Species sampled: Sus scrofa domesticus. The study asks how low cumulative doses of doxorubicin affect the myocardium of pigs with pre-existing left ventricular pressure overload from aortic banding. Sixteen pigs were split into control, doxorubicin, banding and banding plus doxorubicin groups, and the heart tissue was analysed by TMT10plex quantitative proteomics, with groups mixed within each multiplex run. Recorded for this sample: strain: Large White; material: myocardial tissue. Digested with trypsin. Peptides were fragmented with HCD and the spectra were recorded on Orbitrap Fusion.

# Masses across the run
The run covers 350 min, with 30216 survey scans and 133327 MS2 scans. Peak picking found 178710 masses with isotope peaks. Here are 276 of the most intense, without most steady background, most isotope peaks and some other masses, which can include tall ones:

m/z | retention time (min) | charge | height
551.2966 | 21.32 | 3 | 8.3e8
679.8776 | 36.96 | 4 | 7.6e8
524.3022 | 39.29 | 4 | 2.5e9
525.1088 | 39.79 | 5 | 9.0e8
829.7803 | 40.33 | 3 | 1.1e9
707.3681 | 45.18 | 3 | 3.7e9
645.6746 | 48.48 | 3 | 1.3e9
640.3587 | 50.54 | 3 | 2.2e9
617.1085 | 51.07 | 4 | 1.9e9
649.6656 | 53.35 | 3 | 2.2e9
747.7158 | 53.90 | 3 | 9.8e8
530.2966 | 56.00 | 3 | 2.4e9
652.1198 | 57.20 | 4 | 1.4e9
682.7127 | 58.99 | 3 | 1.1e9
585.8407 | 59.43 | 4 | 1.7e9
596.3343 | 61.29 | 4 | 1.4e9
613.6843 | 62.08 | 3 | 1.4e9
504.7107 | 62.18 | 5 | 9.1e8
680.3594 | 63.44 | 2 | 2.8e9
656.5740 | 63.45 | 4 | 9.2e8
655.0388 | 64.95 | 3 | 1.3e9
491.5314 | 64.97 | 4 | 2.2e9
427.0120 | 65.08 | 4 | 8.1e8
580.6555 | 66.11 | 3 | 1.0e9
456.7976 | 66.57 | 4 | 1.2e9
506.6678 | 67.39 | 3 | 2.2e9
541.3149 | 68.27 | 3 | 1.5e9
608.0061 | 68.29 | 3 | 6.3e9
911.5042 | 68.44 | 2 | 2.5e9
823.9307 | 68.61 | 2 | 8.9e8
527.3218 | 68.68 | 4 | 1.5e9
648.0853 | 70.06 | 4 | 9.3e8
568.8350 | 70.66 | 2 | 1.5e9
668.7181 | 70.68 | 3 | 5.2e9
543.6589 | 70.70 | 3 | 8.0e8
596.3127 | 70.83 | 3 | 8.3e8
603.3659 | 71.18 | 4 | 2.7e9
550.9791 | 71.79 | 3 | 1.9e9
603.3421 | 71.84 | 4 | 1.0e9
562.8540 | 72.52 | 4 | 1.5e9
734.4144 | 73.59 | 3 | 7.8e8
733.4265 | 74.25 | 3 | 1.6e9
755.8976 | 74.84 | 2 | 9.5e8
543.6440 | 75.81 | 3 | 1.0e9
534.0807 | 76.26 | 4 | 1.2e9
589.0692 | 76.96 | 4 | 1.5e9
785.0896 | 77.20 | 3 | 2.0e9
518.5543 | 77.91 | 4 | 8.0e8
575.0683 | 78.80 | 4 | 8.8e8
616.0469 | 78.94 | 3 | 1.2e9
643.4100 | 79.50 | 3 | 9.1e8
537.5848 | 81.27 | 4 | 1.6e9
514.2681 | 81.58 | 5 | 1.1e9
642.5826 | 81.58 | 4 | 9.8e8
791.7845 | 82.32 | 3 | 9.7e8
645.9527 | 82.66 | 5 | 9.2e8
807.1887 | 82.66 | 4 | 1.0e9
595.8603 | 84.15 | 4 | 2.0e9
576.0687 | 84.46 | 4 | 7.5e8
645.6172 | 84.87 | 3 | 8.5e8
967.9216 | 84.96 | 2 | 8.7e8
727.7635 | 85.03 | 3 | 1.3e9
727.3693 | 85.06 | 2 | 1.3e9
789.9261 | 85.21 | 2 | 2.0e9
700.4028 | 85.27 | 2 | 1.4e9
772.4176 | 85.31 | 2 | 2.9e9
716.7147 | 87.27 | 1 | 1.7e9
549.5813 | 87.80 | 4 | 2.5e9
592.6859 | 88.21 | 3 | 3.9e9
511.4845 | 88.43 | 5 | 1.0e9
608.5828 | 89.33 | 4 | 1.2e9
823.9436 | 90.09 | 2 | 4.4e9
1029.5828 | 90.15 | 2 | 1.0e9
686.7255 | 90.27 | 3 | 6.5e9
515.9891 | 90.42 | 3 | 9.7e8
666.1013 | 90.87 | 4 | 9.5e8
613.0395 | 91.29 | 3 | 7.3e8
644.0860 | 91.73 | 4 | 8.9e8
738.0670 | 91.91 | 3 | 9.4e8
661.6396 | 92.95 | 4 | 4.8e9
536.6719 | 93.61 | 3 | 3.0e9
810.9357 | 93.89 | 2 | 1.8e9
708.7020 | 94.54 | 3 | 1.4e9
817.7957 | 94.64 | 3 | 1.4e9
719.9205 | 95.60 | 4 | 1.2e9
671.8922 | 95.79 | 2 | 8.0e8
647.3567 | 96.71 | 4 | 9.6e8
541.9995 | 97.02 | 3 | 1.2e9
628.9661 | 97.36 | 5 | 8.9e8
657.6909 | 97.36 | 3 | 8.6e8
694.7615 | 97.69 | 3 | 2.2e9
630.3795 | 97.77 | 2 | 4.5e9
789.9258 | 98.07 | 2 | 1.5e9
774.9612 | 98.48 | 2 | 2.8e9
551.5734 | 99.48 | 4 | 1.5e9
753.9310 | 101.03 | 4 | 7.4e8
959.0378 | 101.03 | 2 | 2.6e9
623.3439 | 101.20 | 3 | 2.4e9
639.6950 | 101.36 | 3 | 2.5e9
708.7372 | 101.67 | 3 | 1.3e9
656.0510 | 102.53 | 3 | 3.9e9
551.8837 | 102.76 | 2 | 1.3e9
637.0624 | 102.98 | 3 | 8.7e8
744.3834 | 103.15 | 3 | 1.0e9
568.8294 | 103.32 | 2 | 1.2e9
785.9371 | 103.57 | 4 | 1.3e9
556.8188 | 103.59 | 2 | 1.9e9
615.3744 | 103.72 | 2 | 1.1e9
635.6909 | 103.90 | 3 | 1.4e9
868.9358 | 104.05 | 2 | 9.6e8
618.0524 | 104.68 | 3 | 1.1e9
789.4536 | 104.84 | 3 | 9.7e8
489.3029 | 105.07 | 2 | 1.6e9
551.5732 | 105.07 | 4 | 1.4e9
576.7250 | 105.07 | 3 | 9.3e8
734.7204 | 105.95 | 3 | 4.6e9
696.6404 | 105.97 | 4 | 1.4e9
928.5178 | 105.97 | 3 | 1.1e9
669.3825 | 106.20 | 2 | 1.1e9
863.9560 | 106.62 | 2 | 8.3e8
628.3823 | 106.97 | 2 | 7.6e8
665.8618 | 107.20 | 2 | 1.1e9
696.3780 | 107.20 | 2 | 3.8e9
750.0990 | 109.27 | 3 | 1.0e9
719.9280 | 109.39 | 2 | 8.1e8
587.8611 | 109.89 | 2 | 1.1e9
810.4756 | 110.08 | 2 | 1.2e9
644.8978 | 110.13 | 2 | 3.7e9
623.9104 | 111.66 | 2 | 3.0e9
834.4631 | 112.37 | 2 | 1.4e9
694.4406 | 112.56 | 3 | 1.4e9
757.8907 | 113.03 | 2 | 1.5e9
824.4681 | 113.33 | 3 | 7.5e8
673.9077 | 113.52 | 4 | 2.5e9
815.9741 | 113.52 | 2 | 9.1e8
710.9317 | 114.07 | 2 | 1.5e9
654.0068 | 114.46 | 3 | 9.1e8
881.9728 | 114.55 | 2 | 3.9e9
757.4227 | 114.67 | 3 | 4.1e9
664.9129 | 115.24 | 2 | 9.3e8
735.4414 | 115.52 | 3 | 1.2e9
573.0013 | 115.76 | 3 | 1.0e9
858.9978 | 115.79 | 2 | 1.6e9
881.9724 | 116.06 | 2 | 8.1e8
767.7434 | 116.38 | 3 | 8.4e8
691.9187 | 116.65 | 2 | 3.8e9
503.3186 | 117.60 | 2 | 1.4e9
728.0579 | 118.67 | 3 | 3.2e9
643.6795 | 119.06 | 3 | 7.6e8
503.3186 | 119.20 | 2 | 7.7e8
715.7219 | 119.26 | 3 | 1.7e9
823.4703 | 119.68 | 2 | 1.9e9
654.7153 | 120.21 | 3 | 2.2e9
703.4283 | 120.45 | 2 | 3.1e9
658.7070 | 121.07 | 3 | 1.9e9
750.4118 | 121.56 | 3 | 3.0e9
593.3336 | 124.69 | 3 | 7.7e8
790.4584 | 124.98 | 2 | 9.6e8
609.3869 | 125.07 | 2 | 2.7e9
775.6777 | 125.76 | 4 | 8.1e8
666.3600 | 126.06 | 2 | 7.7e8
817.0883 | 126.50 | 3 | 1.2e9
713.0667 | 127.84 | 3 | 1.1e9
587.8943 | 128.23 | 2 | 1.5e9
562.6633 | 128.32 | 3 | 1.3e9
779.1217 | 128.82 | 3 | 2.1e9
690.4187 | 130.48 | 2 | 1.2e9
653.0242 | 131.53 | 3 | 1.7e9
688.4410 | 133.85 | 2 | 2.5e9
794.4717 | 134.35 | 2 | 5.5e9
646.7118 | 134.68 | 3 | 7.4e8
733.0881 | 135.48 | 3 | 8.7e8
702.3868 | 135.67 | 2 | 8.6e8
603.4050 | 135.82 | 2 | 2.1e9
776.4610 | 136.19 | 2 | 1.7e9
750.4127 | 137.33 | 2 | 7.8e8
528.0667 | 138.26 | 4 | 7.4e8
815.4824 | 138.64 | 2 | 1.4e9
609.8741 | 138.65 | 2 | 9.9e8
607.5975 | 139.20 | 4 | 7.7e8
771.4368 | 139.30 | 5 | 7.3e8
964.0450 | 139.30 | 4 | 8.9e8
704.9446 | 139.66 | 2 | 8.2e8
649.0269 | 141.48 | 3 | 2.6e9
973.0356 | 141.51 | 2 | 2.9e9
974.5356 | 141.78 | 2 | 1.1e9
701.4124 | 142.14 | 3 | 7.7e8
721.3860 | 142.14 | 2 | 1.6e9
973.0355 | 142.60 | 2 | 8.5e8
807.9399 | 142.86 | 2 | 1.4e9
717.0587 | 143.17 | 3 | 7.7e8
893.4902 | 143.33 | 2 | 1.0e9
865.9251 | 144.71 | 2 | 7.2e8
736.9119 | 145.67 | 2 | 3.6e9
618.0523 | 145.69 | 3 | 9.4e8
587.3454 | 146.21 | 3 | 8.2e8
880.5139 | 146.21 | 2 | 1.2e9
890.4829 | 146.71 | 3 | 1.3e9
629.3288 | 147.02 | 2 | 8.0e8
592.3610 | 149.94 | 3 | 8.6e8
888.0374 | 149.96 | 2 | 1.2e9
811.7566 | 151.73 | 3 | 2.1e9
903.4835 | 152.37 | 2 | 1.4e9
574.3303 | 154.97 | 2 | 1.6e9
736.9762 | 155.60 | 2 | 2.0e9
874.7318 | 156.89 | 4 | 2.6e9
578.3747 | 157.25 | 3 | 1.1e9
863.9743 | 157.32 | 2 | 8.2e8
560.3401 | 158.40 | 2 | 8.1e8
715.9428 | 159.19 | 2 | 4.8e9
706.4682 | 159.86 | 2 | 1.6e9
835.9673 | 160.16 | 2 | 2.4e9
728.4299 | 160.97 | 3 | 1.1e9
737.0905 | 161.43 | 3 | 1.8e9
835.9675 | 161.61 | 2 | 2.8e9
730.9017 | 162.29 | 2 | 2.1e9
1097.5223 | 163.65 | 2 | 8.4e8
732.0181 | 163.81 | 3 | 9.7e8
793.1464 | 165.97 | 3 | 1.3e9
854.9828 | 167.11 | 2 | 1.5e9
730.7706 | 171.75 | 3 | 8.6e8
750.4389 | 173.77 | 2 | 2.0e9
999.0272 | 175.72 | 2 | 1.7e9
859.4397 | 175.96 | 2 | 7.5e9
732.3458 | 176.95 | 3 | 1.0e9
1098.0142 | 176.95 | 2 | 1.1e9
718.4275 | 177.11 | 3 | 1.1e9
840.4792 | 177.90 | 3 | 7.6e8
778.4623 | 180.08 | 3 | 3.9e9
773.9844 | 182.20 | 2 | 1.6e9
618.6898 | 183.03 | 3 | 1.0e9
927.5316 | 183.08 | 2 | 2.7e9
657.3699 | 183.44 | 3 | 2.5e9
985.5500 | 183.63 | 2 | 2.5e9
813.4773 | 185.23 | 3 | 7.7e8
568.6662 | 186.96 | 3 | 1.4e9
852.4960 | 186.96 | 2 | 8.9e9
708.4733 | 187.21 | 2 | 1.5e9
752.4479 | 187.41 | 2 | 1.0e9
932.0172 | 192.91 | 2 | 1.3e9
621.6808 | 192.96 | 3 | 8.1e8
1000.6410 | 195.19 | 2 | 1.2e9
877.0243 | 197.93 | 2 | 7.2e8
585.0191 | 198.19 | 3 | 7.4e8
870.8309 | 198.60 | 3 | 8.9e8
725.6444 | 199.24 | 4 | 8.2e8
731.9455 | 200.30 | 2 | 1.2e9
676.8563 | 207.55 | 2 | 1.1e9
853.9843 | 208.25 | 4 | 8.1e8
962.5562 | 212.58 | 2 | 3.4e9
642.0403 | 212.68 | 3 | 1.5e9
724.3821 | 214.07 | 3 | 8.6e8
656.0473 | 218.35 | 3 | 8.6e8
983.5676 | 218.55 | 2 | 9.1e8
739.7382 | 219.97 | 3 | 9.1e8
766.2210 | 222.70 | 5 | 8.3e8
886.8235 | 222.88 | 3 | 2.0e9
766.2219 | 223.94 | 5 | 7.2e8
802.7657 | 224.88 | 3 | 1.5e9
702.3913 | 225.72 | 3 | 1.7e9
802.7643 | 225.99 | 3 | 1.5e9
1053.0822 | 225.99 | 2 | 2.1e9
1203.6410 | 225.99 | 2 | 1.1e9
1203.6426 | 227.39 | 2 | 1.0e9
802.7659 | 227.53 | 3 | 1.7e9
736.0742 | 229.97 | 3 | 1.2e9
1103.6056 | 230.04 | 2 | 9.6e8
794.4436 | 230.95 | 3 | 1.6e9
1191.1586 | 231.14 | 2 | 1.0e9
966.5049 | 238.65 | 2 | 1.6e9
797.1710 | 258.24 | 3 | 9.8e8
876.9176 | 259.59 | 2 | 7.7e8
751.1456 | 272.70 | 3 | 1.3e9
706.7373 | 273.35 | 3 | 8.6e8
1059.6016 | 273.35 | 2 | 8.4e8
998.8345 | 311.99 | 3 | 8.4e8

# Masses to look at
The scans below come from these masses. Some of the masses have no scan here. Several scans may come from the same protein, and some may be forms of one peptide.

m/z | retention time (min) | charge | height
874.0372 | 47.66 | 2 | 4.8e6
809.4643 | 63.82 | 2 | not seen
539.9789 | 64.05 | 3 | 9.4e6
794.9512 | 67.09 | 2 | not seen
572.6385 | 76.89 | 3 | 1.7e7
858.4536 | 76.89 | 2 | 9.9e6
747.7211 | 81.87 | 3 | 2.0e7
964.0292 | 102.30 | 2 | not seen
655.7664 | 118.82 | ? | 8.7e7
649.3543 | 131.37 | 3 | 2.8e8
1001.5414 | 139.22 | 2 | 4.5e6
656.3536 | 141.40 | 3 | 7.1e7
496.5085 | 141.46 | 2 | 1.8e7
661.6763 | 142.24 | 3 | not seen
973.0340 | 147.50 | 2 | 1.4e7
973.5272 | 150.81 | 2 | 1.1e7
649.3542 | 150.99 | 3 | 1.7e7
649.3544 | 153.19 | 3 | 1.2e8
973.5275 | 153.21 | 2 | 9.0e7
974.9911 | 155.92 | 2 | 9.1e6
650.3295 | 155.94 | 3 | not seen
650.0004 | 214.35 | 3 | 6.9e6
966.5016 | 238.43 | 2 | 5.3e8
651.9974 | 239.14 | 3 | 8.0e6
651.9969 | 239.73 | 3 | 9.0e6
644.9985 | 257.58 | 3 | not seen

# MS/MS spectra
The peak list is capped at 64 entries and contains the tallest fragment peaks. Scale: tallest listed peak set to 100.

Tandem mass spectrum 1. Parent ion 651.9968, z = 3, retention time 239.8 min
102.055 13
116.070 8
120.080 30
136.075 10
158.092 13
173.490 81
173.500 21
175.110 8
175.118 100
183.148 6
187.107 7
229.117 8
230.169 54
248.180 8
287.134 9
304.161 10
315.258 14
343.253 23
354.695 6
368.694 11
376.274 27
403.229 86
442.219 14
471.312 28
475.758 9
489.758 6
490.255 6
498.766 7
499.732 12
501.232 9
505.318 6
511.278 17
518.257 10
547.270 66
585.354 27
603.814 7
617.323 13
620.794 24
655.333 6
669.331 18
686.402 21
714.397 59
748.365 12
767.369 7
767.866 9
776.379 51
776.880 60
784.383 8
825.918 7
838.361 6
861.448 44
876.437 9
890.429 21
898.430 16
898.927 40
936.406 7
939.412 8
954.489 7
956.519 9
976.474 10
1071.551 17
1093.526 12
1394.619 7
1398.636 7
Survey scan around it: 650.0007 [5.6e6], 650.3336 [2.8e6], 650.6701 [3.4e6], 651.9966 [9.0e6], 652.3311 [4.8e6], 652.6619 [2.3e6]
Ions assigned:
175.118	y1
304.161	y2
403.229	y3
518.257	y4
617.323	y5
748.365	y6
861.448	y7
499.732	y8 2+
620.794	y10 2+
343.253	b1
471.312	b2
585.354	b3
714.397	b4
956.519	b6
1093.526	b7
158.092	y1-NH3
287.134	y2-NH3
501.232	y4-NH3
315.258	a1
686.402	a4
102.055	Imm-E
230.169	intact tag
Proposed sequence: [TMT6plex]-LQNEIEDLMVDVER with a sodium ion in place of a proton (+21.982 Da); the site is not settled [fairly high]
Source protein: Myosin-7 (MYH7, P79293)

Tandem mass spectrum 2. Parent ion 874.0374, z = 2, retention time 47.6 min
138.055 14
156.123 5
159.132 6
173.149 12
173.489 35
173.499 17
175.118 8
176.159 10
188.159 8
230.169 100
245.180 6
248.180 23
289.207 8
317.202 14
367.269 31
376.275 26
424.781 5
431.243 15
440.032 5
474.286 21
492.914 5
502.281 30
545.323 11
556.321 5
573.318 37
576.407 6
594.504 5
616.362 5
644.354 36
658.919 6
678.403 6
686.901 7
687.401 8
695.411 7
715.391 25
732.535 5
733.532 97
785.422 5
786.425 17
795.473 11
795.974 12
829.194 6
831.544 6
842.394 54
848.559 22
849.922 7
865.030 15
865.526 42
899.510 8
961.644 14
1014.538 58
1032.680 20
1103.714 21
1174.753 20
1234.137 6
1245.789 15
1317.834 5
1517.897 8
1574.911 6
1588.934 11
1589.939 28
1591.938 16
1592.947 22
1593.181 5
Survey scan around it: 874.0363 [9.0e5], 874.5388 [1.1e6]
Ions assigned:
376.275	y1
733.532	y2
848.559	y3
961.644	y4
1032.680	y5
1103.714	y6
1174.753	y7
1245.789	y8
658.919	y9 2+
317.202	b1
431.243	b2
502.281	b3
573.318	b4
644.354	b5
715.391	b6
786.425	b7
899.510	b8
1014.538	b9
289.207	a1
474.286	a3
545.323	a4
616.362	a5
687.401	a6
865.030	parent-H2O 2+
865.526	parent-NH3 2+
230.169	intact tag
Proposed sequence: [TMT6plex]-SNAAAAALDK[TMT6plex]K[TMT6plex] [high]
Source protein: Myosin-7 (MYH7, P79293)

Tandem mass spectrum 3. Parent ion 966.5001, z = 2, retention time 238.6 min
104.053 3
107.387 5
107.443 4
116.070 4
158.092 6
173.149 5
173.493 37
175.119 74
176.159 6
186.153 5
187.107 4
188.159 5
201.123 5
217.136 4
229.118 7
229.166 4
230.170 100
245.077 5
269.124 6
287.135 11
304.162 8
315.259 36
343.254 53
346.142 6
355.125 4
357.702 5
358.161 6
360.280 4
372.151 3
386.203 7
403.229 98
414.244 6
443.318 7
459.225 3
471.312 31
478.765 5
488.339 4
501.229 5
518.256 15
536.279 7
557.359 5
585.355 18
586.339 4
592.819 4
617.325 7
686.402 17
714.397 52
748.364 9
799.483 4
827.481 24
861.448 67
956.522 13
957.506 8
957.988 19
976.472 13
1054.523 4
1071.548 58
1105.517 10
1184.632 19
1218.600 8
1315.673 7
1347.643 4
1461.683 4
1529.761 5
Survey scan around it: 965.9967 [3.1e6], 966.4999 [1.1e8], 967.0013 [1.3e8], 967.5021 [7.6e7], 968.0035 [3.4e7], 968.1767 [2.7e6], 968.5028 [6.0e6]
Compared with scan 1, this peptide measures about 21.98 Da lighter. The peaks in common include scan 1's b6, y1, y2, y3, y4, y5, y6 and y7. Shifted by that mass: that scan's b7 to 1071.548.
Ions assigned:
175.119	y1
304.162	y2
403.229	y3
518.256	y4
617.325	y5
748.364	y6
861.448	y7
976.472	y8
1105.517	y9
1218.600	y10
1347.643	y11
1461.683	y12
343.254	b1
471.312	b2
585.355	b3
714.397	b4
827.481	b5
956.522	b6
1071.548	b7
1184.632	b8
1315.673	b9
1529.761	b11
158.092	y1-NH3
287.135	y2-NH3
386.203	y3-NH3
501.229	y4-NH3
1054.523	b7-NH3
315.259	a1
443.318	a2
557.359	a3
686.402	a4
799.483	a5
957.988	parent-NH3 2+
201.123	internal DL-CO
229.118	internal DL
245.077	internal ED
346.142	internal MVD
358.161	internal IED
372.151	internal QNE
459.225	internal DLMV
104.053	Imm-M
230.170	intact tag
Proposed sequence: [TMT6plex]-LQNEIEDLMVDVER [high]
Source protein: Myosin-7 (MYH7, P79293)

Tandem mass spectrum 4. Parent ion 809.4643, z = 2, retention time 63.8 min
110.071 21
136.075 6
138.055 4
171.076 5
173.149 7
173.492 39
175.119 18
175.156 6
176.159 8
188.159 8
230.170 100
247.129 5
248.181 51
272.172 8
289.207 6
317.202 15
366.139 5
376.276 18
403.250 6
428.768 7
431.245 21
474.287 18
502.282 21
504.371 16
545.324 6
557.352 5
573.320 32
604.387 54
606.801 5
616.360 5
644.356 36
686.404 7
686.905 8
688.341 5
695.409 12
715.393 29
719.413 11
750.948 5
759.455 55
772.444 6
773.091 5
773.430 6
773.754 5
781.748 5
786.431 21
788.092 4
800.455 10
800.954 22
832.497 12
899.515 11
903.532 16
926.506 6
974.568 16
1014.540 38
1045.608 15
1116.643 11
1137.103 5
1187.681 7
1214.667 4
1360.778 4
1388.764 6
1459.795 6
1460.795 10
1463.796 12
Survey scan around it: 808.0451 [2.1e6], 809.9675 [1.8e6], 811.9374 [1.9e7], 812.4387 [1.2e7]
Compared with scan 2, this peptide measures about 129.15 Da lighter. Recurring here: scan 2's b3, b4, b5, b6, b7, b8, b9 and y1. Moved by the same mass: scan 2's y2 to 604.387, y3 to 719.413, y4 to 832.497, y5 to 903.532, y6 to 974.568.
Ions assigned:
376.276	y1
604.387	y2
719.413	y3
832.497	y4
903.532	y5
974.568	y6
1045.608	y7
1116.643	y8
1187.681	y9
317.202	b1
431.245	b2
502.282	b3
573.320	b4
644.356	b5
715.393	b6
786.431	b7
899.515	b8
1014.540	b9
289.207	a1
403.250	a2
474.287	a3
545.324	a4
616.360	a5
800.455	parent-H2O 2+
800.954	parent-NH3 2+
230.170	intact tag
Proposed sequence: [TMT6plex]-SNAAAAALDK[Succinyl]K[TMT6plex] [fairly high]
Source protein: Myosin-7 (MYH7, P79293)

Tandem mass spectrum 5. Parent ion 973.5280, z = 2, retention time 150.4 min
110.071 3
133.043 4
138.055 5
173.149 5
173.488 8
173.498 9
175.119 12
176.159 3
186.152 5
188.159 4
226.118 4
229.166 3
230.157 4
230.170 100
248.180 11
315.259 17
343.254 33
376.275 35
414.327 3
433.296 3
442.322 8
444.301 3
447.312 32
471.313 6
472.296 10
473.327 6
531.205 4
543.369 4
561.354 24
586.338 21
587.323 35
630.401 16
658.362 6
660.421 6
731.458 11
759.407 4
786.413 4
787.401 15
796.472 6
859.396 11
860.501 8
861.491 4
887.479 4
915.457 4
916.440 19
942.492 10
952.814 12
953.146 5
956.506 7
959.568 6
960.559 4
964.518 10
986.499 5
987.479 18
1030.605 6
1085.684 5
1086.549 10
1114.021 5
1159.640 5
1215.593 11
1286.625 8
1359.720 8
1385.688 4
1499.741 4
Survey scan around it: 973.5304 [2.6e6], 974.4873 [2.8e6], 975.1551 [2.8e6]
Ions assigned:
376.275	y1
447.312	y2
561.354	y3
660.421	y4
731.458	y5
860.501	y6
959.568	y7
1030.605	y8
1159.640	y9
1359.720	y11
343.254	b1
472.296	b2
587.323	b3
658.362	b4
787.401	b5
916.440	b6
987.479	b7
1086.549	b8
1215.593	b9
1286.625	b10
1385.688	b11
1499.741	b12
315.259	a1
444.301	a2
759.407	a5
964.518	parent-H2O 2+
230.170	intact tag
Proposed sequence: [TMT6plex]-LQ[Deamidated]DAEEAVEAVNAK[TMT6plex] [high]
Source protein: Myosin-7 (MYH7, P79293)

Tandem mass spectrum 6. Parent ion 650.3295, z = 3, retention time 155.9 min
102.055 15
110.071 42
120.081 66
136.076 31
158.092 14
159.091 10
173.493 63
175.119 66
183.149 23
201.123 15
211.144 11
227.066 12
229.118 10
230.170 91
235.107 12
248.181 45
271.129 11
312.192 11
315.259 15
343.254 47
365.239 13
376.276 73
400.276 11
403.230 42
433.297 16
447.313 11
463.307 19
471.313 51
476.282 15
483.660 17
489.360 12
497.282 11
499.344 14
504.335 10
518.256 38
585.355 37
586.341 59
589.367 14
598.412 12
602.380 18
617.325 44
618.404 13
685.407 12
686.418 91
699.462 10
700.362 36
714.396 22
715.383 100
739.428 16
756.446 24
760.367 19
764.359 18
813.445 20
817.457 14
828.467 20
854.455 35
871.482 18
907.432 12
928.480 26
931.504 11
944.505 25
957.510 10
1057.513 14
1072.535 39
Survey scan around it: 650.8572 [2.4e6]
Against scan 3, this peptide measures about 16.98 Da heavier. Shared peaks include scan 3's b1, b2, y1, y3, y4 and y5.
Ions assigned:
175.119	y1
403.230	y3
518.256	y4
617.325	y5
764.359	y6
343.254	b1
471.313	b2
586.341	b3
715.383	b4
828.467	b5
957.510	b6
1072.535	b7
158.092	y1-NH3
700.362	y6-CH4SO
813.445	y7-CH4SO
1057.513	y9-CH4SO
315.259	a1
102.055	Imm-E
230.170	intact tag
Proposed sequence: [TMT6plex]-LQN[Deamidated]EIEDLM[Oxidation]VDVER [fairly high]
Source protein: Myosin-7 (MYH7, P79293)

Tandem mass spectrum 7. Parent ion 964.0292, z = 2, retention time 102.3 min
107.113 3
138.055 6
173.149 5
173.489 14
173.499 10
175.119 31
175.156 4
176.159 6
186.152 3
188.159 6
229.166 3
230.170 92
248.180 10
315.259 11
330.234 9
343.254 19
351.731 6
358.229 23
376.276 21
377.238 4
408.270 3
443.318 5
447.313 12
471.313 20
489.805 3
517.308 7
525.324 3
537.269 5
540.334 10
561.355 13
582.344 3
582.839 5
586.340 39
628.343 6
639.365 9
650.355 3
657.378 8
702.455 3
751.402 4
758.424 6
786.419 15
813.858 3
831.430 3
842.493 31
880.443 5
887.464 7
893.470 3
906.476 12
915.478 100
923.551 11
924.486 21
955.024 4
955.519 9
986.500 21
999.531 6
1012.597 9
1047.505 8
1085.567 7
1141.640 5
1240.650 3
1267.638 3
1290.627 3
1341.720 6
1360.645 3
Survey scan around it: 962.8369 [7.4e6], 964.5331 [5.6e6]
Against scan 5, the neutral mass is about 19.00 Da lighter. Shared peaks include that scan's b1, y1, y2 and y3. Shifted by that mass: that scan's b10 to 1267.638.
Ions assigned:
376.276	y1
447.313	y2
561.355	y3
842.493	y6
1012.597	y8
1141.640	y9
1341.720	y11
343.254	b1
471.313	b2
586.340	b3
657.378	b4
786.419	b5
986.500	b7
1085.567	b8
1267.638	b10
923.551	y7-H2O
639.365	b4-H2O
315.259	a1
443.318	a2
758.424	a5
955.024	parent-H2O 2+
955.519	parent-NH3 2+
230.170	intact tag
Proposed sequence: [TMT6plex]-LQDAEEAVE[Dehydrated]AVNAK[TMT6plex] [fairly high]
Source protein: Myosin-7 (MYH7, P79293)

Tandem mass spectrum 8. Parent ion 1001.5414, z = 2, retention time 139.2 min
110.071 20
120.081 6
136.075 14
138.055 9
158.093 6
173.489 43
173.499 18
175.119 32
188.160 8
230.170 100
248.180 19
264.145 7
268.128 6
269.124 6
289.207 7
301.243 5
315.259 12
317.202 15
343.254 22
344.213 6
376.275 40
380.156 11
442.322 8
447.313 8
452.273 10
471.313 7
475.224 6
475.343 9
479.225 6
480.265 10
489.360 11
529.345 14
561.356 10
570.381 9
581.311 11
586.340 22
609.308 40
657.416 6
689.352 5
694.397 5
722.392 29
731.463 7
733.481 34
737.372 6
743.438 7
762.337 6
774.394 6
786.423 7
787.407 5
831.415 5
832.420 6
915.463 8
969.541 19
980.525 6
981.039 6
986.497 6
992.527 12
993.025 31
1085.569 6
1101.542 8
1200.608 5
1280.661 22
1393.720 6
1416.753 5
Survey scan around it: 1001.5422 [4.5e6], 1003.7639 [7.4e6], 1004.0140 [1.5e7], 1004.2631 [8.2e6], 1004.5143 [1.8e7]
Compared with scan 5, this peptide measures about 56.03 Da heavier. The peaks in common include that scan's b1, y1, y2, y3 and y5.
Ions assigned:
376.275	y1
447.313	y2
561.356	y3
731.463	y5
1416.753	y11
343.254	b1
471.313	b2
586.340	b3
786.423	b5
915.463	b6
986.497	b7
1085.569	b8
315.259	a1
993.025	parent-NH3 2+
230.170	intact tag
Proposed sequence: [TMT6plex]-LQDAEEAVE[Carbamidomethyl]AVNAK[TMT6plex] [fairly high]
Source protein: Myosin-7 (MYH7, P79293)

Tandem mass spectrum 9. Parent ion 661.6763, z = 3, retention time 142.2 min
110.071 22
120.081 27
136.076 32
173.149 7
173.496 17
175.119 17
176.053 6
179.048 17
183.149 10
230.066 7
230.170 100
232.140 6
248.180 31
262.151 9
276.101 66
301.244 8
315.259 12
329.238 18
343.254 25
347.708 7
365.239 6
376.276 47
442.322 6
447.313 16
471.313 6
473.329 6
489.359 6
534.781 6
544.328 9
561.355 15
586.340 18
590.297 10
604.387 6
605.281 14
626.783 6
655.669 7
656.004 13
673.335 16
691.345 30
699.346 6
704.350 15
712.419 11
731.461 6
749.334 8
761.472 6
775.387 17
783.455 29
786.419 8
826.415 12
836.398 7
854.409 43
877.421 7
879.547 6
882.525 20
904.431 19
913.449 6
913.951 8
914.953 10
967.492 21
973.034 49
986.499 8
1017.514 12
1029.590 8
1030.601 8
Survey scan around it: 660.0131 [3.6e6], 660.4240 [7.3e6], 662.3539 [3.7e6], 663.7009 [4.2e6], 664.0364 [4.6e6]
Relative to scan 8, this peptide measures about 19.06 Da lighter. The peaks in common include scan 8's b2, b3, b5, b7, y1, y2, y3 and y5.
Ions assigned:
376.276	y1
447.313	y2
561.355	y3
731.461	y5
534.781	y8 2+
699.346	y11 2+
343.254	b1
471.313	b2
586.340	b3
786.419	b5
986.499	b7
544.328	y3-NH3
590.297	y9-H2O 2+
315.259	a1
655.669	parent-H2O 3+
656.004	parent-NH3 3+
230.170	intact tag
Proposed sequence: [TMT6plex]-LQDAEEAVEAVNAK[TMT6plex], carrying a calcium ion in place of two protons (+37.947 Da) at an undetermined site [fairly high]
Source protein: Myosin-7 (MYH7, P79293)

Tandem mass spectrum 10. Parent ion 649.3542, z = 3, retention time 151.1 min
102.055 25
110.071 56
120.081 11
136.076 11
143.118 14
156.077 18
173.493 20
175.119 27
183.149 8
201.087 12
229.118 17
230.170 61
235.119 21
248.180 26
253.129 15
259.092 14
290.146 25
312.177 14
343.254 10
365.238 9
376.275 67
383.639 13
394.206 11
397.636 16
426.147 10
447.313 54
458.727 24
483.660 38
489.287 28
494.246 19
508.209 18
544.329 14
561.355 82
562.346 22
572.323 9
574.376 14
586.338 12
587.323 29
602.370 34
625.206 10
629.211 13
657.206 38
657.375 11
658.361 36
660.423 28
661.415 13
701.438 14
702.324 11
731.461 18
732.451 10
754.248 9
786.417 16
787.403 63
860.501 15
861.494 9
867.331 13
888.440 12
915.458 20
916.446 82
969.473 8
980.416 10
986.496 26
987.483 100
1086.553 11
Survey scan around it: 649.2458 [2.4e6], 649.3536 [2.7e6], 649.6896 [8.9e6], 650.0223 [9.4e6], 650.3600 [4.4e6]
Same neutral mass as scan 5, in a different charge state. Shared peaks include scan 5's b7, b8, y1, y2, y3, y4, y5 and y6.
Ions assigned:
376.275	y1
447.313	y2
561.355	y3
660.423	y4
731.461	y5
860.501	y6
343.254	b1
587.323	b3
658.361	b4
787.403	b5
916.446	b6
987.483	b7
1086.553	b8
544.329	y3-NH3
969.473	b7-H2O
201.087	internal AE
229.118	internal VE
259.092	internal EE
102.055	Imm-E
230.170	intact tag
Proposed sequence: [TMT6plex]-LQ[Deamidated]DAEEAVEAVNAK[TMT6plex] [fairly high]
Source protein: Myosin-7 (MYH7, P79293)

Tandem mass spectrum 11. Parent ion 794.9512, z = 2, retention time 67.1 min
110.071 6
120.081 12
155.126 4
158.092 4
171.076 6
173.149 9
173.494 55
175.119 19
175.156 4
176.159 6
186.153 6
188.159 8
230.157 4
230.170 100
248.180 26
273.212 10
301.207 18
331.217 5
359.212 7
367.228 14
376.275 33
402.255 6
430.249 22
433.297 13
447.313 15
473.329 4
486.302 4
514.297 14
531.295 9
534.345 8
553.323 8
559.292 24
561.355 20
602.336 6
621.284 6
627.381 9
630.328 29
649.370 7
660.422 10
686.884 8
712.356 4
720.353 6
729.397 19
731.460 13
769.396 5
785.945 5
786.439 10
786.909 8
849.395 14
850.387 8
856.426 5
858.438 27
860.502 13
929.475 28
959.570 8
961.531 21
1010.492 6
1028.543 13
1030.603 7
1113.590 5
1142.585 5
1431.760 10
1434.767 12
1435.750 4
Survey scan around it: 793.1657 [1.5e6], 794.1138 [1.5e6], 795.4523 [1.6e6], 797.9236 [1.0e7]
Relative to scan 8, the neutral mass is about 413.18 Da lighter. Shared peaks include that scan's y1, y2, y3 and y5.
Ions assigned:
376.275	y1
447.313	y2
561.355	y3
660.422	y4
731.460	y5
860.502	y6
959.570	y7
1030.603	y8
301.207	b1
430.249	b2
559.292	b3
630.328	b4
729.397	b5
858.438	b6
929.475	b7
1028.543	b8
1142.585	b9
273.212	a1
402.255	a2
531.295	a3
602.336	a4
785.945	parent-H2O 2+
786.439	parent-NH3 2+
230.170	intact tag
Proposed sequence: [TMT6plex]-AEEAVEAVNAK[TMT6plex] [high]
Source protein: Myosin-7 (MYH7, P79293)

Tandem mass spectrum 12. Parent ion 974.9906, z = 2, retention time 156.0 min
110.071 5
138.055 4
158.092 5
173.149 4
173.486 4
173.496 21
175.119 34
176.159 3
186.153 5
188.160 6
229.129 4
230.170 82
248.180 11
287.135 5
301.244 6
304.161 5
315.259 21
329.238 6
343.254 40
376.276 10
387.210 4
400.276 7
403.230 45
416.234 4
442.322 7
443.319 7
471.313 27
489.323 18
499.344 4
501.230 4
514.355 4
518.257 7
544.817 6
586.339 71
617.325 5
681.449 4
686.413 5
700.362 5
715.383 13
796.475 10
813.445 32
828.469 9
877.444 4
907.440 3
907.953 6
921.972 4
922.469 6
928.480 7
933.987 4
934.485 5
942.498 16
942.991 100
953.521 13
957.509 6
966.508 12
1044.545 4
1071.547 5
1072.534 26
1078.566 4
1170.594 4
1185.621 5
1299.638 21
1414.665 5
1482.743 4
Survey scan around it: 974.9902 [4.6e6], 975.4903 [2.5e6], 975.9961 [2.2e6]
Same neutral mass as scan 6, in a different charge state and at about the same time. Shared peaks include scan 6's b4, b5, b6, b7, y1, y3, y4 and y5.
Ions assigned:
175.119	y1
304.161	y2
403.230	y3
518.257	y4
617.325	y5
877.444	y7
343.254	b1
471.313	b2
586.339	b3
715.383	b4
828.469	b5
957.509	b6
1072.534	b7
1185.621	b8
158.092	y1-NH3
287.135	y2-NH3
501.230	y4-NH3
700.362	y6-CH4SO
813.445	y7-CH4SO
1170.594	y10-CH4SO
1299.638	y11-CH4SO
1414.665	y12-CH4SO
1482.743	b11-CH4SO
315.259	a1
443.319	a2
1044.545	a7
942.991	parent-CH4SO 2+
230.170	intact tag
Proposed sequence: [TMT6plex]-LQN[Deamidated]EIEDLM[Oxidation]VDVER [high]
Source protein: Myosin-7 (MYH7, P79293)

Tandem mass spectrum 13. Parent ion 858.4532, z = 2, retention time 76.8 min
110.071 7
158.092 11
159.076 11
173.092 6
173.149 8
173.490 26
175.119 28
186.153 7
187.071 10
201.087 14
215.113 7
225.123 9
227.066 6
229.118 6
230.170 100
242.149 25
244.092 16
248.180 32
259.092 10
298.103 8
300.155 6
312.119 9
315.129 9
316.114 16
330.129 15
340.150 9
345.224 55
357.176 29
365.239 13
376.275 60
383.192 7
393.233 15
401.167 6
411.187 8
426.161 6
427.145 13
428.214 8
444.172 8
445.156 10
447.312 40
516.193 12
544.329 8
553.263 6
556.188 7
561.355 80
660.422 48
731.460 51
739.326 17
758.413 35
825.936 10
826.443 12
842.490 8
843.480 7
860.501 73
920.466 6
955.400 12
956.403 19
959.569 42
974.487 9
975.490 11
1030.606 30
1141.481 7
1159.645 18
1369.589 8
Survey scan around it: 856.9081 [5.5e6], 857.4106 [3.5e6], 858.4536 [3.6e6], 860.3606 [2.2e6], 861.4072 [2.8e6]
Against scan 8, this peptide measures about 286.18 Da lighter. The peaks in common include that scan's y1, y2, y3 and y5.
Ions assigned:
376.275	y1
447.312	y2
561.355	y3
660.422	y4
731.460	y5
860.501	y6
959.569	y7
1030.606	y8
1159.645	y9
242.149	b2
357.176	b3
428.214	b4
544.329	y3-NH3
842.490	y6-H2O
843.480	y6-NH3
225.123	b2-NH3
340.150	b3-NH3
411.187	b4-NH3
739.326	b7-H2O
159.076	internal DA-CO
173.092	internal AE-CO
187.071	internal DA
201.087	internal AE
229.118	internal VE
244.092	internal QD
259.092	internal EE
298.103	internal DAE-H2O
300.155	internal EAV
312.119	internal AEE-H2O
315.129	internal QDA
316.114	internal DAE
330.129	internal AEE
401.167	internal AEEA
444.172	internal QDAE
445.156	internal DAEE
230.170	intact tag
Proposed sequence: LQDAEEAVEAVNAK[TMT6plex] [high]
Source protein: Myosin-7 (MYH7, P79293)

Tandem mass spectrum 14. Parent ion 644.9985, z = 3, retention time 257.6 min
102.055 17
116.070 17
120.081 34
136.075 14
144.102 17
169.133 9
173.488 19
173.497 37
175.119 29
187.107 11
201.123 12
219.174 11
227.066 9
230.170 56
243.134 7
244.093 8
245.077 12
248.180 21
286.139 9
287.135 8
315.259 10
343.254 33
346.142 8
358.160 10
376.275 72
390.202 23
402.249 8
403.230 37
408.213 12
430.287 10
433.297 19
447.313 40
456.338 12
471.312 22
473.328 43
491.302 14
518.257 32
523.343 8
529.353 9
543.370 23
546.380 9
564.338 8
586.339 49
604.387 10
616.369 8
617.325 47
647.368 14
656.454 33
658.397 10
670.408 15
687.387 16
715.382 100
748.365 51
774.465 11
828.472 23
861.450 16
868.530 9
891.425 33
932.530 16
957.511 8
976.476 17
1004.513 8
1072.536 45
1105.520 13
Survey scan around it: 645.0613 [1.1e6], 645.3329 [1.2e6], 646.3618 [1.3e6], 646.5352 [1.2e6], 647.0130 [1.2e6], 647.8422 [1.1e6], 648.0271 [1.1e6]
Against scan 3, the neutral mass is about 0.99 Da heavier. Shared peaks include scan 3's y1, y3, y4, y5, y6, y7, y8 and y9. Shifted by that mass: scan 3's b3 to 586.339, b4 to 715.382, b5 to 828.472, b6 to 957.511, b7 to 1072.536.
Ions assigned:
175.119	y1
403.230	y3
518.257	y4
617.325	y5
748.365	y6
861.450	y7
976.476	y8
1105.520	y9
343.254	b1
471.312	b2
586.339	b3
715.382	b4
828.472	b5
957.511	b6
1072.536	b7
287.135	y2-NH3
315.259	a1
687.387	a4
346.142	internal MVD
358.160	internal N[Deamidated]EI
102.055	Imm-E
230.170	intact tag
Proposed sequence: [TMT6plex]-LQN[Deamidated]EIEDLMVDVER [high]
Source protein: Myosin-7 (MYH7, P79293)

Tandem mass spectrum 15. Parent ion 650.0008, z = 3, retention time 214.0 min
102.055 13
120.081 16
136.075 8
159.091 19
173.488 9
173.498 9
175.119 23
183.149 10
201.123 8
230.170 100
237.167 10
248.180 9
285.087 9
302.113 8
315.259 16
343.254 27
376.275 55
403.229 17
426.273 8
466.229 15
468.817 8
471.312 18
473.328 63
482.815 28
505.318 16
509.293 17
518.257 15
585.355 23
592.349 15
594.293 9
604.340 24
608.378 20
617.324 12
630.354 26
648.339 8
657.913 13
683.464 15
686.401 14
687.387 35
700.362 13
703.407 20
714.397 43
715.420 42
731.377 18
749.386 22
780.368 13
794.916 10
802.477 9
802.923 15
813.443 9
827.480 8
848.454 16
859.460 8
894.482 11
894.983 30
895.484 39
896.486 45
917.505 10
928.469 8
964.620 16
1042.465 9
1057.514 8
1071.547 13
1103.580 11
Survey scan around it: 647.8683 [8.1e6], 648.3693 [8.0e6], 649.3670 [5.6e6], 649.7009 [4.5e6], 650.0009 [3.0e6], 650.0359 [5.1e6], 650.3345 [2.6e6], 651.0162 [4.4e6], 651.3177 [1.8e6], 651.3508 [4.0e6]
Relative to scan 12, this peptide measures about 0.99 Da lighter. The peaks in common include that scan's b1, b2, y1, y3, y4 and y5. Shifted by that mass: that scan's b3 to 585.355, b4 to 714.397, b5 to 827.480, b7 to 1071.547.
Ions assigned:
175.119	y1
403.229	y3
518.257	y4
617.324	y5
343.254	b1
471.312	b2
585.355	b3
714.397	b4
827.480	b5
1071.547	b7
700.362	y6-CH4SO
813.443	y7-CH4SO
928.469	y8-CH4SO
1057.514	y9-CH4SO
315.259	a1
686.401	a4
102.055	Imm-E
230.170	intact tag
Proposed sequence: [TMT6plex]-LQNEIEDLM[Oxidation]VDVER [high]
Source protein: Myosin-7 (MYH7, P79293)

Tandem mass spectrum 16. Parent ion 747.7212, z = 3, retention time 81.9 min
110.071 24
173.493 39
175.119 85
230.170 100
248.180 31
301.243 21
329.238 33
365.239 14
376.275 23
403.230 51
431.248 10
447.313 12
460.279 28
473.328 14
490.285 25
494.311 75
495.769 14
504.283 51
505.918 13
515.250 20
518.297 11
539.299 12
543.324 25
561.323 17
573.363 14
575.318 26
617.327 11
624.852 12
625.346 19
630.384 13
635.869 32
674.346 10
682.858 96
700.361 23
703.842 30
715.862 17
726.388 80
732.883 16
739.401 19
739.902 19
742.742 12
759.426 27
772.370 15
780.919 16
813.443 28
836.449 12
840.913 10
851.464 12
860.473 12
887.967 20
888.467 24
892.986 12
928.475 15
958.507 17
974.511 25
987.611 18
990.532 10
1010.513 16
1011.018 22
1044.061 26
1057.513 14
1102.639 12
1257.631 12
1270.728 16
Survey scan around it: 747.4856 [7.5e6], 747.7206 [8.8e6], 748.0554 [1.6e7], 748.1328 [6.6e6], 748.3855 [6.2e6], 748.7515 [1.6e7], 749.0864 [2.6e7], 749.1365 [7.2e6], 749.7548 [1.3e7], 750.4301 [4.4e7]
Compared with scan 15, this peptide measures about 293.16 Da heavier. Recurring here: scan 15's y1, y3 and y5.
Ions assigned:
175.119	y1
403.230	y3
617.327	y5
504.283	b6 2+
625.346	b8 2+
682.858	b9 2+
739.401	b10 2+
700.361	y6-CH4SO
813.443	y7-CH4SO
928.475	y8-CH4SO
1057.513	y9-CH4SO
431.248	b5-NH3 2+
990.532	b6-NH3
495.769	b6-NH3 2+
1102.639	b7-H2O
674.346	b9-NH3 2+
726.388	parent-CH4SO 3+
110.071	Imm-H
230.170	intact tag
739.902	b10 2+ isotope
Proposed sequence: [TMT6plex]-HRLQNEIEDLM[Oxidation]VDVER [fairly high]
Source protein: Myosin-7 (MYH7, P79293)

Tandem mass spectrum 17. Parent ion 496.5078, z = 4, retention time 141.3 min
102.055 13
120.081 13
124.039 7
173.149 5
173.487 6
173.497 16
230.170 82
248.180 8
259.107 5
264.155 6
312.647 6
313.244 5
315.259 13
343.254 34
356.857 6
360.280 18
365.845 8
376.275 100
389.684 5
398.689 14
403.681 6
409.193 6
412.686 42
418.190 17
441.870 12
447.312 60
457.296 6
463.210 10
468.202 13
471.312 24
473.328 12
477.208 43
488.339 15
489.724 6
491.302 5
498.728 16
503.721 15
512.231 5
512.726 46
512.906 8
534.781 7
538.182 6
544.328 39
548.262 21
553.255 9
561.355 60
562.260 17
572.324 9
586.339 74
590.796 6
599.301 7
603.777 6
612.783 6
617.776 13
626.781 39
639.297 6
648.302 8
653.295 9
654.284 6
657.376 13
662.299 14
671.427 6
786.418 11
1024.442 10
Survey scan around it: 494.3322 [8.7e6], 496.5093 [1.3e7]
Ions assigned: nothing assigned
Proposed sequence: none found

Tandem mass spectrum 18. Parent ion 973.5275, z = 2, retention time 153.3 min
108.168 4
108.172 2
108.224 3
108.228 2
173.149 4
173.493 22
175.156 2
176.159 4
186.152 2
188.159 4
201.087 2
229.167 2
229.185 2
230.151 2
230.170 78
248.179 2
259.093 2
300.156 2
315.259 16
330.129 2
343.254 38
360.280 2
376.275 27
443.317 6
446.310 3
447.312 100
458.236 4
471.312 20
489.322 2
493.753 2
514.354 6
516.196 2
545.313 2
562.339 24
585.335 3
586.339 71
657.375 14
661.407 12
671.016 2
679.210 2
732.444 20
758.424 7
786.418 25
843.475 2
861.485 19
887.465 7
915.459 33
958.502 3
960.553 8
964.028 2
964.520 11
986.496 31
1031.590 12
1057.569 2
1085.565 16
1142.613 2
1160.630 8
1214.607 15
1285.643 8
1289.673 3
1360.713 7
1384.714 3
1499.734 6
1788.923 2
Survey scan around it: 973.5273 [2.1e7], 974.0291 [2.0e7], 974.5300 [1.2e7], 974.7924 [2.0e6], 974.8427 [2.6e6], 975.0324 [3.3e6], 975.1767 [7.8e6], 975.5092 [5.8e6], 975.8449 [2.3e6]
The same neutral mass as scan 10, in a different charge state, but 2 min later. A modification may sit on another residue here, which would move the fragments between the two sites. Shared peaks include scan 10's b1, y1 and y2.
Ions assigned:
376.275	y1
447.312	y2
562.339	y3
661.407	y4
732.444	y5
861.485	y6
960.553	y7
1031.590	y8
1160.630	y9
1289.673	y10
1360.713	y11
343.254	b1
471.312	b2
586.339	b3
657.375	b4
786.418	b5
915.459	b6
986.496	b7
1085.565	b8
1214.607	b9
1285.643	b10
1384.714	b11
1499.734	b12
545.313	y3-NH3
843.475	y6-H2O
1142.613	y9-H2O
315.259	a1
443.317	a2
758.424	a5
887.465	a6
958.502	a7
1057.569	a8
964.520	parent-H2O 2+
201.087	internal AE
259.093	internal EE
300.156	internal EAV
330.129	internal AEE
230.170	intact tag
Proposed sequence: [TMT6plex]-LQDAEEAVEAVN[Deamidated]AK[TMT6plex] [high]
Source protein: Myosin-7 (MYH7, P79293)

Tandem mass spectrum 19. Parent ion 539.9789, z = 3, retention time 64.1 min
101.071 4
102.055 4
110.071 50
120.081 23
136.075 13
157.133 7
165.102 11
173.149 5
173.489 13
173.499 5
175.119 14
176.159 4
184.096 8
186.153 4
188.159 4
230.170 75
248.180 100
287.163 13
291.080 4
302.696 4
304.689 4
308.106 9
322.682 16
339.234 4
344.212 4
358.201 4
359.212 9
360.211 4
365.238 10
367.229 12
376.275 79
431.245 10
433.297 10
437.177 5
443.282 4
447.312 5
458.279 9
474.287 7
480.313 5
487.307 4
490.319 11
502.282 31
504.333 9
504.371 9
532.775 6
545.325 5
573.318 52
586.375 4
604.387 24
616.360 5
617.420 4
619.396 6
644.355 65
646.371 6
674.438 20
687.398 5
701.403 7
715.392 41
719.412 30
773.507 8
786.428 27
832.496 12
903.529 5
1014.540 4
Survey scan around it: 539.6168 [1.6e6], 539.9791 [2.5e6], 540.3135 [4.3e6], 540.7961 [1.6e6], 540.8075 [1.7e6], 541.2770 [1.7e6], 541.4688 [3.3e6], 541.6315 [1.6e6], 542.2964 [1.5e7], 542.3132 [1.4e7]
The same neutral mass as scan 4, at another charge and at about the same time. The peaks in common include scan 4's b6, b7, b9, y1, y2, y3, y4 and y5.
Ions assigned:
376.275	y1
604.387	y2
302.696	y2 2+
719.412	y3
360.211	y3 2+
832.496	y4
903.529	y5
431.245	b2
502.282	b3
573.318	b4
644.355	b5
715.392	b6
786.428	b7
1014.540	b9
586.375	y2-H2O
701.403	y3-H2O
474.287	a3
545.325	a4
616.360	a5
687.398	a6
230.170	intact tag
Proposed sequence: [TMT6plex]-SNAAAAALDK[Succinyl]K[TMT6plex] [fairly high]
Source protein: Myosin-7 (MYH7, P79293)

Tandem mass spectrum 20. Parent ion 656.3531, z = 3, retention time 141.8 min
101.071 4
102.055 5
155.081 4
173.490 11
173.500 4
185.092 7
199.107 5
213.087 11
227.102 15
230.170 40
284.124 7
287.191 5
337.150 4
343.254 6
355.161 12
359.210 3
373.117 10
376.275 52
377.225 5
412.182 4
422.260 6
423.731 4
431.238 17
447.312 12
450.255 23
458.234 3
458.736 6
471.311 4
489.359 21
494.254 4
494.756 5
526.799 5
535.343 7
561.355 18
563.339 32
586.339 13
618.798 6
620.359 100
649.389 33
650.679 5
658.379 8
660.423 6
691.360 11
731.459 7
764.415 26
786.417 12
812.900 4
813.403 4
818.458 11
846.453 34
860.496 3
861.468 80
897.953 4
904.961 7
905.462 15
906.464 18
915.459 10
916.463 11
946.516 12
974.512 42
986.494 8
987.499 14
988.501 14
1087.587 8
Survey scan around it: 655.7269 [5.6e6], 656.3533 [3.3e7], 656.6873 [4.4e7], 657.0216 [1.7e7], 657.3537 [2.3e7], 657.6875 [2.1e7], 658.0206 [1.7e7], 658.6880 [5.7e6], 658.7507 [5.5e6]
Relative to scan 8, this peptide measures about 35.03 Da lighter. Shared peaks include scan 8's b3, b5, b6, b7, y1, y2, y3 and y5.
Ions assigned:
376.275	y1
447.312	y2
561.355	y3
660.423	y4
731.459	y5
526.799	y8 2+
691.360	y11 2+
812.900	y13 2+
343.254	b1
471.311	b2
586.339	b3
786.417	b5
915.459	b6
986.494	b7
650.679	parent-NH3 3+
101.071	Imm-Q
102.055	Imm-E
230.170	intact tag
813.403	y13 2+ isotope
916.463	b6 isotope
Proposed sequence: [TMT6plex]-LQDAEEAVEAVNAK[TMT6plex] + a sodium ion in place of a proton (+21.982 Da) (site open) [fairly high]
Source protein: Myosin-7 (MYH7, P79293)

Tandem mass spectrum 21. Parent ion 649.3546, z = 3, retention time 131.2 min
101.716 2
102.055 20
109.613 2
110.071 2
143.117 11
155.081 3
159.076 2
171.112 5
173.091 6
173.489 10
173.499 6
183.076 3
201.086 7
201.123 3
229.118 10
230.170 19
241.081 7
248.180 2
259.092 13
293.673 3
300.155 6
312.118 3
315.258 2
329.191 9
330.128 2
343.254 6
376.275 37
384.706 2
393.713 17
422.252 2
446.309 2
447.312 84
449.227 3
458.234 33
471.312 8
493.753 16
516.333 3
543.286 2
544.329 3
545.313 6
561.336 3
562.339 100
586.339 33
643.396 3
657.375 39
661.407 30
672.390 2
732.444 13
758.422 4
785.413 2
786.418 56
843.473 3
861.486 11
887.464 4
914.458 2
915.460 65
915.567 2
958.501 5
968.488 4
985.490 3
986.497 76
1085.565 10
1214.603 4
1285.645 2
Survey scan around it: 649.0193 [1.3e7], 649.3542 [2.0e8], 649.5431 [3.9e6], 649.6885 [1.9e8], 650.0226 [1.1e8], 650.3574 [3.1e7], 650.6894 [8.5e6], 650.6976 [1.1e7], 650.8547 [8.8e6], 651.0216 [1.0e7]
Same neutral mass as scan 5, at another charge, but 19 min earlier. A modification may sit on another residue here, which would move the fragments between the two sites. Recurring here: scan 5's b1, y1 and y2.
Ions assigned:
376.275	y1
447.312	y2
562.339	y3
661.407	y4
732.444	y5
861.486	y6
343.254	b1
471.312	b2
586.339	b3
657.375	b4
786.418	b5
915.460	b6
986.497	b7
1085.565	b8
1214.603	b9
1285.645	b10
544.329	y3-H2O
545.313	y3-NH3
643.396	y4-H2O
843.473	y6-H2O
968.488	b7-H2O
315.258	a1
758.422	a5
887.464	a6
958.501	a7
143.117	internal AV-CO
171.112	internal AV
173.091	internal AE-CO
183.076	internal AE-H2O
201.086	internal AE
201.123	internal VE-CO
229.118	internal VE
241.081	internal EE-H2O
259.092	internal EE
300.155	internal EAV
312.118	internal AEE-H2O
330.128	internal AEE
102.055	Imm-E
230.170	intact tag
Proposed sequence: [TMT6plex]-LQDAEEAVEAVN[Deamidated]AK[TMT6plex] [high]
Source protein: Myosin-7 (MYH7, P79293)

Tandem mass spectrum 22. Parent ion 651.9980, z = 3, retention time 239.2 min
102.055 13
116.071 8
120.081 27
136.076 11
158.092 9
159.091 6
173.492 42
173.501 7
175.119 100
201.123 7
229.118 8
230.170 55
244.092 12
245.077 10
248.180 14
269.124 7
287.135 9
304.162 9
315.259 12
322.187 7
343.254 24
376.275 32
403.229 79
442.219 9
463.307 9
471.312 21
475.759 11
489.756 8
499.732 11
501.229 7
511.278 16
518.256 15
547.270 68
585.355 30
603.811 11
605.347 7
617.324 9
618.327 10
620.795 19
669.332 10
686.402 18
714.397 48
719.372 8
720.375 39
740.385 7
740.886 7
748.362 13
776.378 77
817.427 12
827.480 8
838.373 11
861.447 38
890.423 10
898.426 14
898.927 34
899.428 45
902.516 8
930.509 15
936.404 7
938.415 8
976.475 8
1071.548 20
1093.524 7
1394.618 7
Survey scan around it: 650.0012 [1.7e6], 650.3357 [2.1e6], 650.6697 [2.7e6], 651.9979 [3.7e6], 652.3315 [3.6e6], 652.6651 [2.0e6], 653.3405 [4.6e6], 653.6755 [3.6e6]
The same precursor as scan 1. The peaks in common include that scan's y2, y3, y4, y5, y6, y7, y8 2+ and y10 2+.
Ions assigned:
175.119	y1
304.162	y2
403.229	y3
518.256	y4
617.324	y5
748.362	y6
861.447	y7
499.732	y8 2+
620.795	y10 2+
343.254	b1
471.312	b2
585.355	b3
714.397	b4
827.480	b5
1093.524	b7
158.092	y1-NH3
287.135	y2-NH3
501.229	y4-NH3
315.259	a1
686.402	a4
102.055	Imm-E
230.170	intact tag
Proposed sequence: [TMT6plex]-LQNEIEDLMVDVER + a sodium ion in place of a proton (+21.982 Da) (site open) [fairly high]
Source protein: Myosin-7 (MYH7, P79293)

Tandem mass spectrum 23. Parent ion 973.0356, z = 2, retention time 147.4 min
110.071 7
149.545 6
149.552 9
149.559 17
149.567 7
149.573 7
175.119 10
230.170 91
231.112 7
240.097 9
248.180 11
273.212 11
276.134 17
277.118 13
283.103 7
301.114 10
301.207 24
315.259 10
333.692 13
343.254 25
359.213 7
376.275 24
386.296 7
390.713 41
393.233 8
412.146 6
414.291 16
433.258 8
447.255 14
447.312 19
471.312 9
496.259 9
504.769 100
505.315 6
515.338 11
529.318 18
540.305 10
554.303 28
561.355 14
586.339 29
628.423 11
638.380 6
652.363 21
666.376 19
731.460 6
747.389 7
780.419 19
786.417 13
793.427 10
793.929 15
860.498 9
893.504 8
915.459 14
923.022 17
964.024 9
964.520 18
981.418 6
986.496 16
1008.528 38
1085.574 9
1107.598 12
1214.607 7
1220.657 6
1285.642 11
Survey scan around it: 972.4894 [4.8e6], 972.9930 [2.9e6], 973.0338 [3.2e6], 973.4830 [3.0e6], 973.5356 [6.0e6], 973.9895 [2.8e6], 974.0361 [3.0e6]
Against scan 8, this peptide measures about 57.01 Da lighter. The peaks in common include that scan's b5, b6, b7, b8, y1, y2, y3 and y5.
Ions assigned:
376.275	y1
447.312	y2
561.355	y3
731.460	y5
860.498	y6
343.254	b1
471.312	b2
586.339	b3
786.417	b5
915.459	b6
986.496	b7
1085.574	b8
1214.607	b9
1285.642	b10
315.259	a1
964.024	parent-H2O 2+
964.520	parent-NH3 2+
230.170	intact tag
Proposed sequence: [TMT6plex]-LQDAEEAVEAVNAK[TMT6plex] [high]
Source protein: Myosin-7 (MYH7, P79293)

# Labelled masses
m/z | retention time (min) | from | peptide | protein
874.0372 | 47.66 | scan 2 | [TMT6plex]-SNAAAAALDK[TMT6plex]K[TMT6plex] | MYH7
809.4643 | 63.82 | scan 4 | [TMT6plex]-SNAAAAALDK[Succinyl]K[TMT6plex] | MYH7
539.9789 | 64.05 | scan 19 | [TMT6plex]-SNAAAAALDK[Succinyl]K[TMT6plex] | MYH7
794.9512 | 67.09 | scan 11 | [TMT6plex]-AEEAVEAVNAK[TMT6plex] | MYH7
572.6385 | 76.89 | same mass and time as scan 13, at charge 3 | LQDAEEAVEAVNAK[TMT6plex] | MYH7
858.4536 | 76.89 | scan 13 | LQDAEEAVEAVNAK[TMT6plex] | MYH7
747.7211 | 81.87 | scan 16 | [TMT6plex]-HRLQNEIEDLM[Oxidation]VDVER | MYH7
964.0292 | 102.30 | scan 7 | [TMT6plex]-LQDAEEAVE[Dehydrated]AVNAK[TMT6plex] | MYH7
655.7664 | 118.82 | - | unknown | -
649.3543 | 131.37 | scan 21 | [TMT6plex]-LQDAEEAVEAVN[Deamidated]AK[TMT6plex] | MYH7
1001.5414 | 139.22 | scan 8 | [TMT6plex]-LQDAEEAVE[Carbamidomethyl]AVNAK[TMT6plex] | MYH7
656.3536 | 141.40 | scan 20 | [TMT6plex]-LQDAEEAVEAVNAK[TMT6plex] plus a sodium ion in place of a proton (+21.982 Da), site not determined | MYH7
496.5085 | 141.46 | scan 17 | unknown | -
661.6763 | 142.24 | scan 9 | [TMT6plex]-LQDAEEAVEAVNAK[TMT6plex], carrying a calcium ion in place of two protons (+37.947 Da) at an undetermined site | MYH7
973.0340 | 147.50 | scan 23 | [TMT6plex]-LQDAEEAVEAVNAK[TMT6plex] | MYH7
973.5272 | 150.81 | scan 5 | [TMT6plex]-LQ[Deamidated]DAEEAVEAVNAK[TMT6plex] | MYH7
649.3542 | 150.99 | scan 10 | [TMT6plex]-LQ[Deamidated]DAEEAVEAVNAK[TMT6plex] | MYH7
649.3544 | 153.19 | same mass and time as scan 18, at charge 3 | [TMT6plex]-LQDAEEAVEAVN[Deamidated]AK[TMT6plex] | MYH7
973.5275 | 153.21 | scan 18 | [TMT6plex]-LQDAEEAVEAVN[Deamidated]AK[TMT6plex] | MYH7
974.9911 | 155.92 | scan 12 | [TMT6plex]-LQN[Deamidated]EIEDLM[Oxidation]VDVER | MYH7
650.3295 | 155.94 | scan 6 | [TMT6plex]-LQN[Deamidated]EIEDLM[Oxidation]VDVER | MYH7
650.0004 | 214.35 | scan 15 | [TMT6plex]-LQNEIEDLM[Oxidation]VDVER | MYH7
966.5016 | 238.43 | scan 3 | [TMT6plex]-LQNEIEDLMVDVER | MYH7
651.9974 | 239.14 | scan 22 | [TMT6plex]-LQNEIEDLMVDVER + a sodium ion in place of a proton (+21.982 Da) (site open) | MYH7
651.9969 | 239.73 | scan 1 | [TMT6plex]-LQNEIEDLMVDVER with a sodium ion in place of a proton (+21.982 Da); the site is not settled | MYH7
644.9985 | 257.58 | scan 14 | [TMT6plex]-LQN[Deamidated]EIEDLMVDVER | MYH7

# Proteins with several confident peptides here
- Scans 1, 2, 3, 4, 5, 6, 7, 8, 9, 10, 11, 12, 13, 14, 15, 16, 18, 19, 20, 21, 22 and 23: 5 peptides of Myosin-7 (MYH7, P79293). These scans cover residues 1397-1410 and 1419-1445 of its 1935 residues.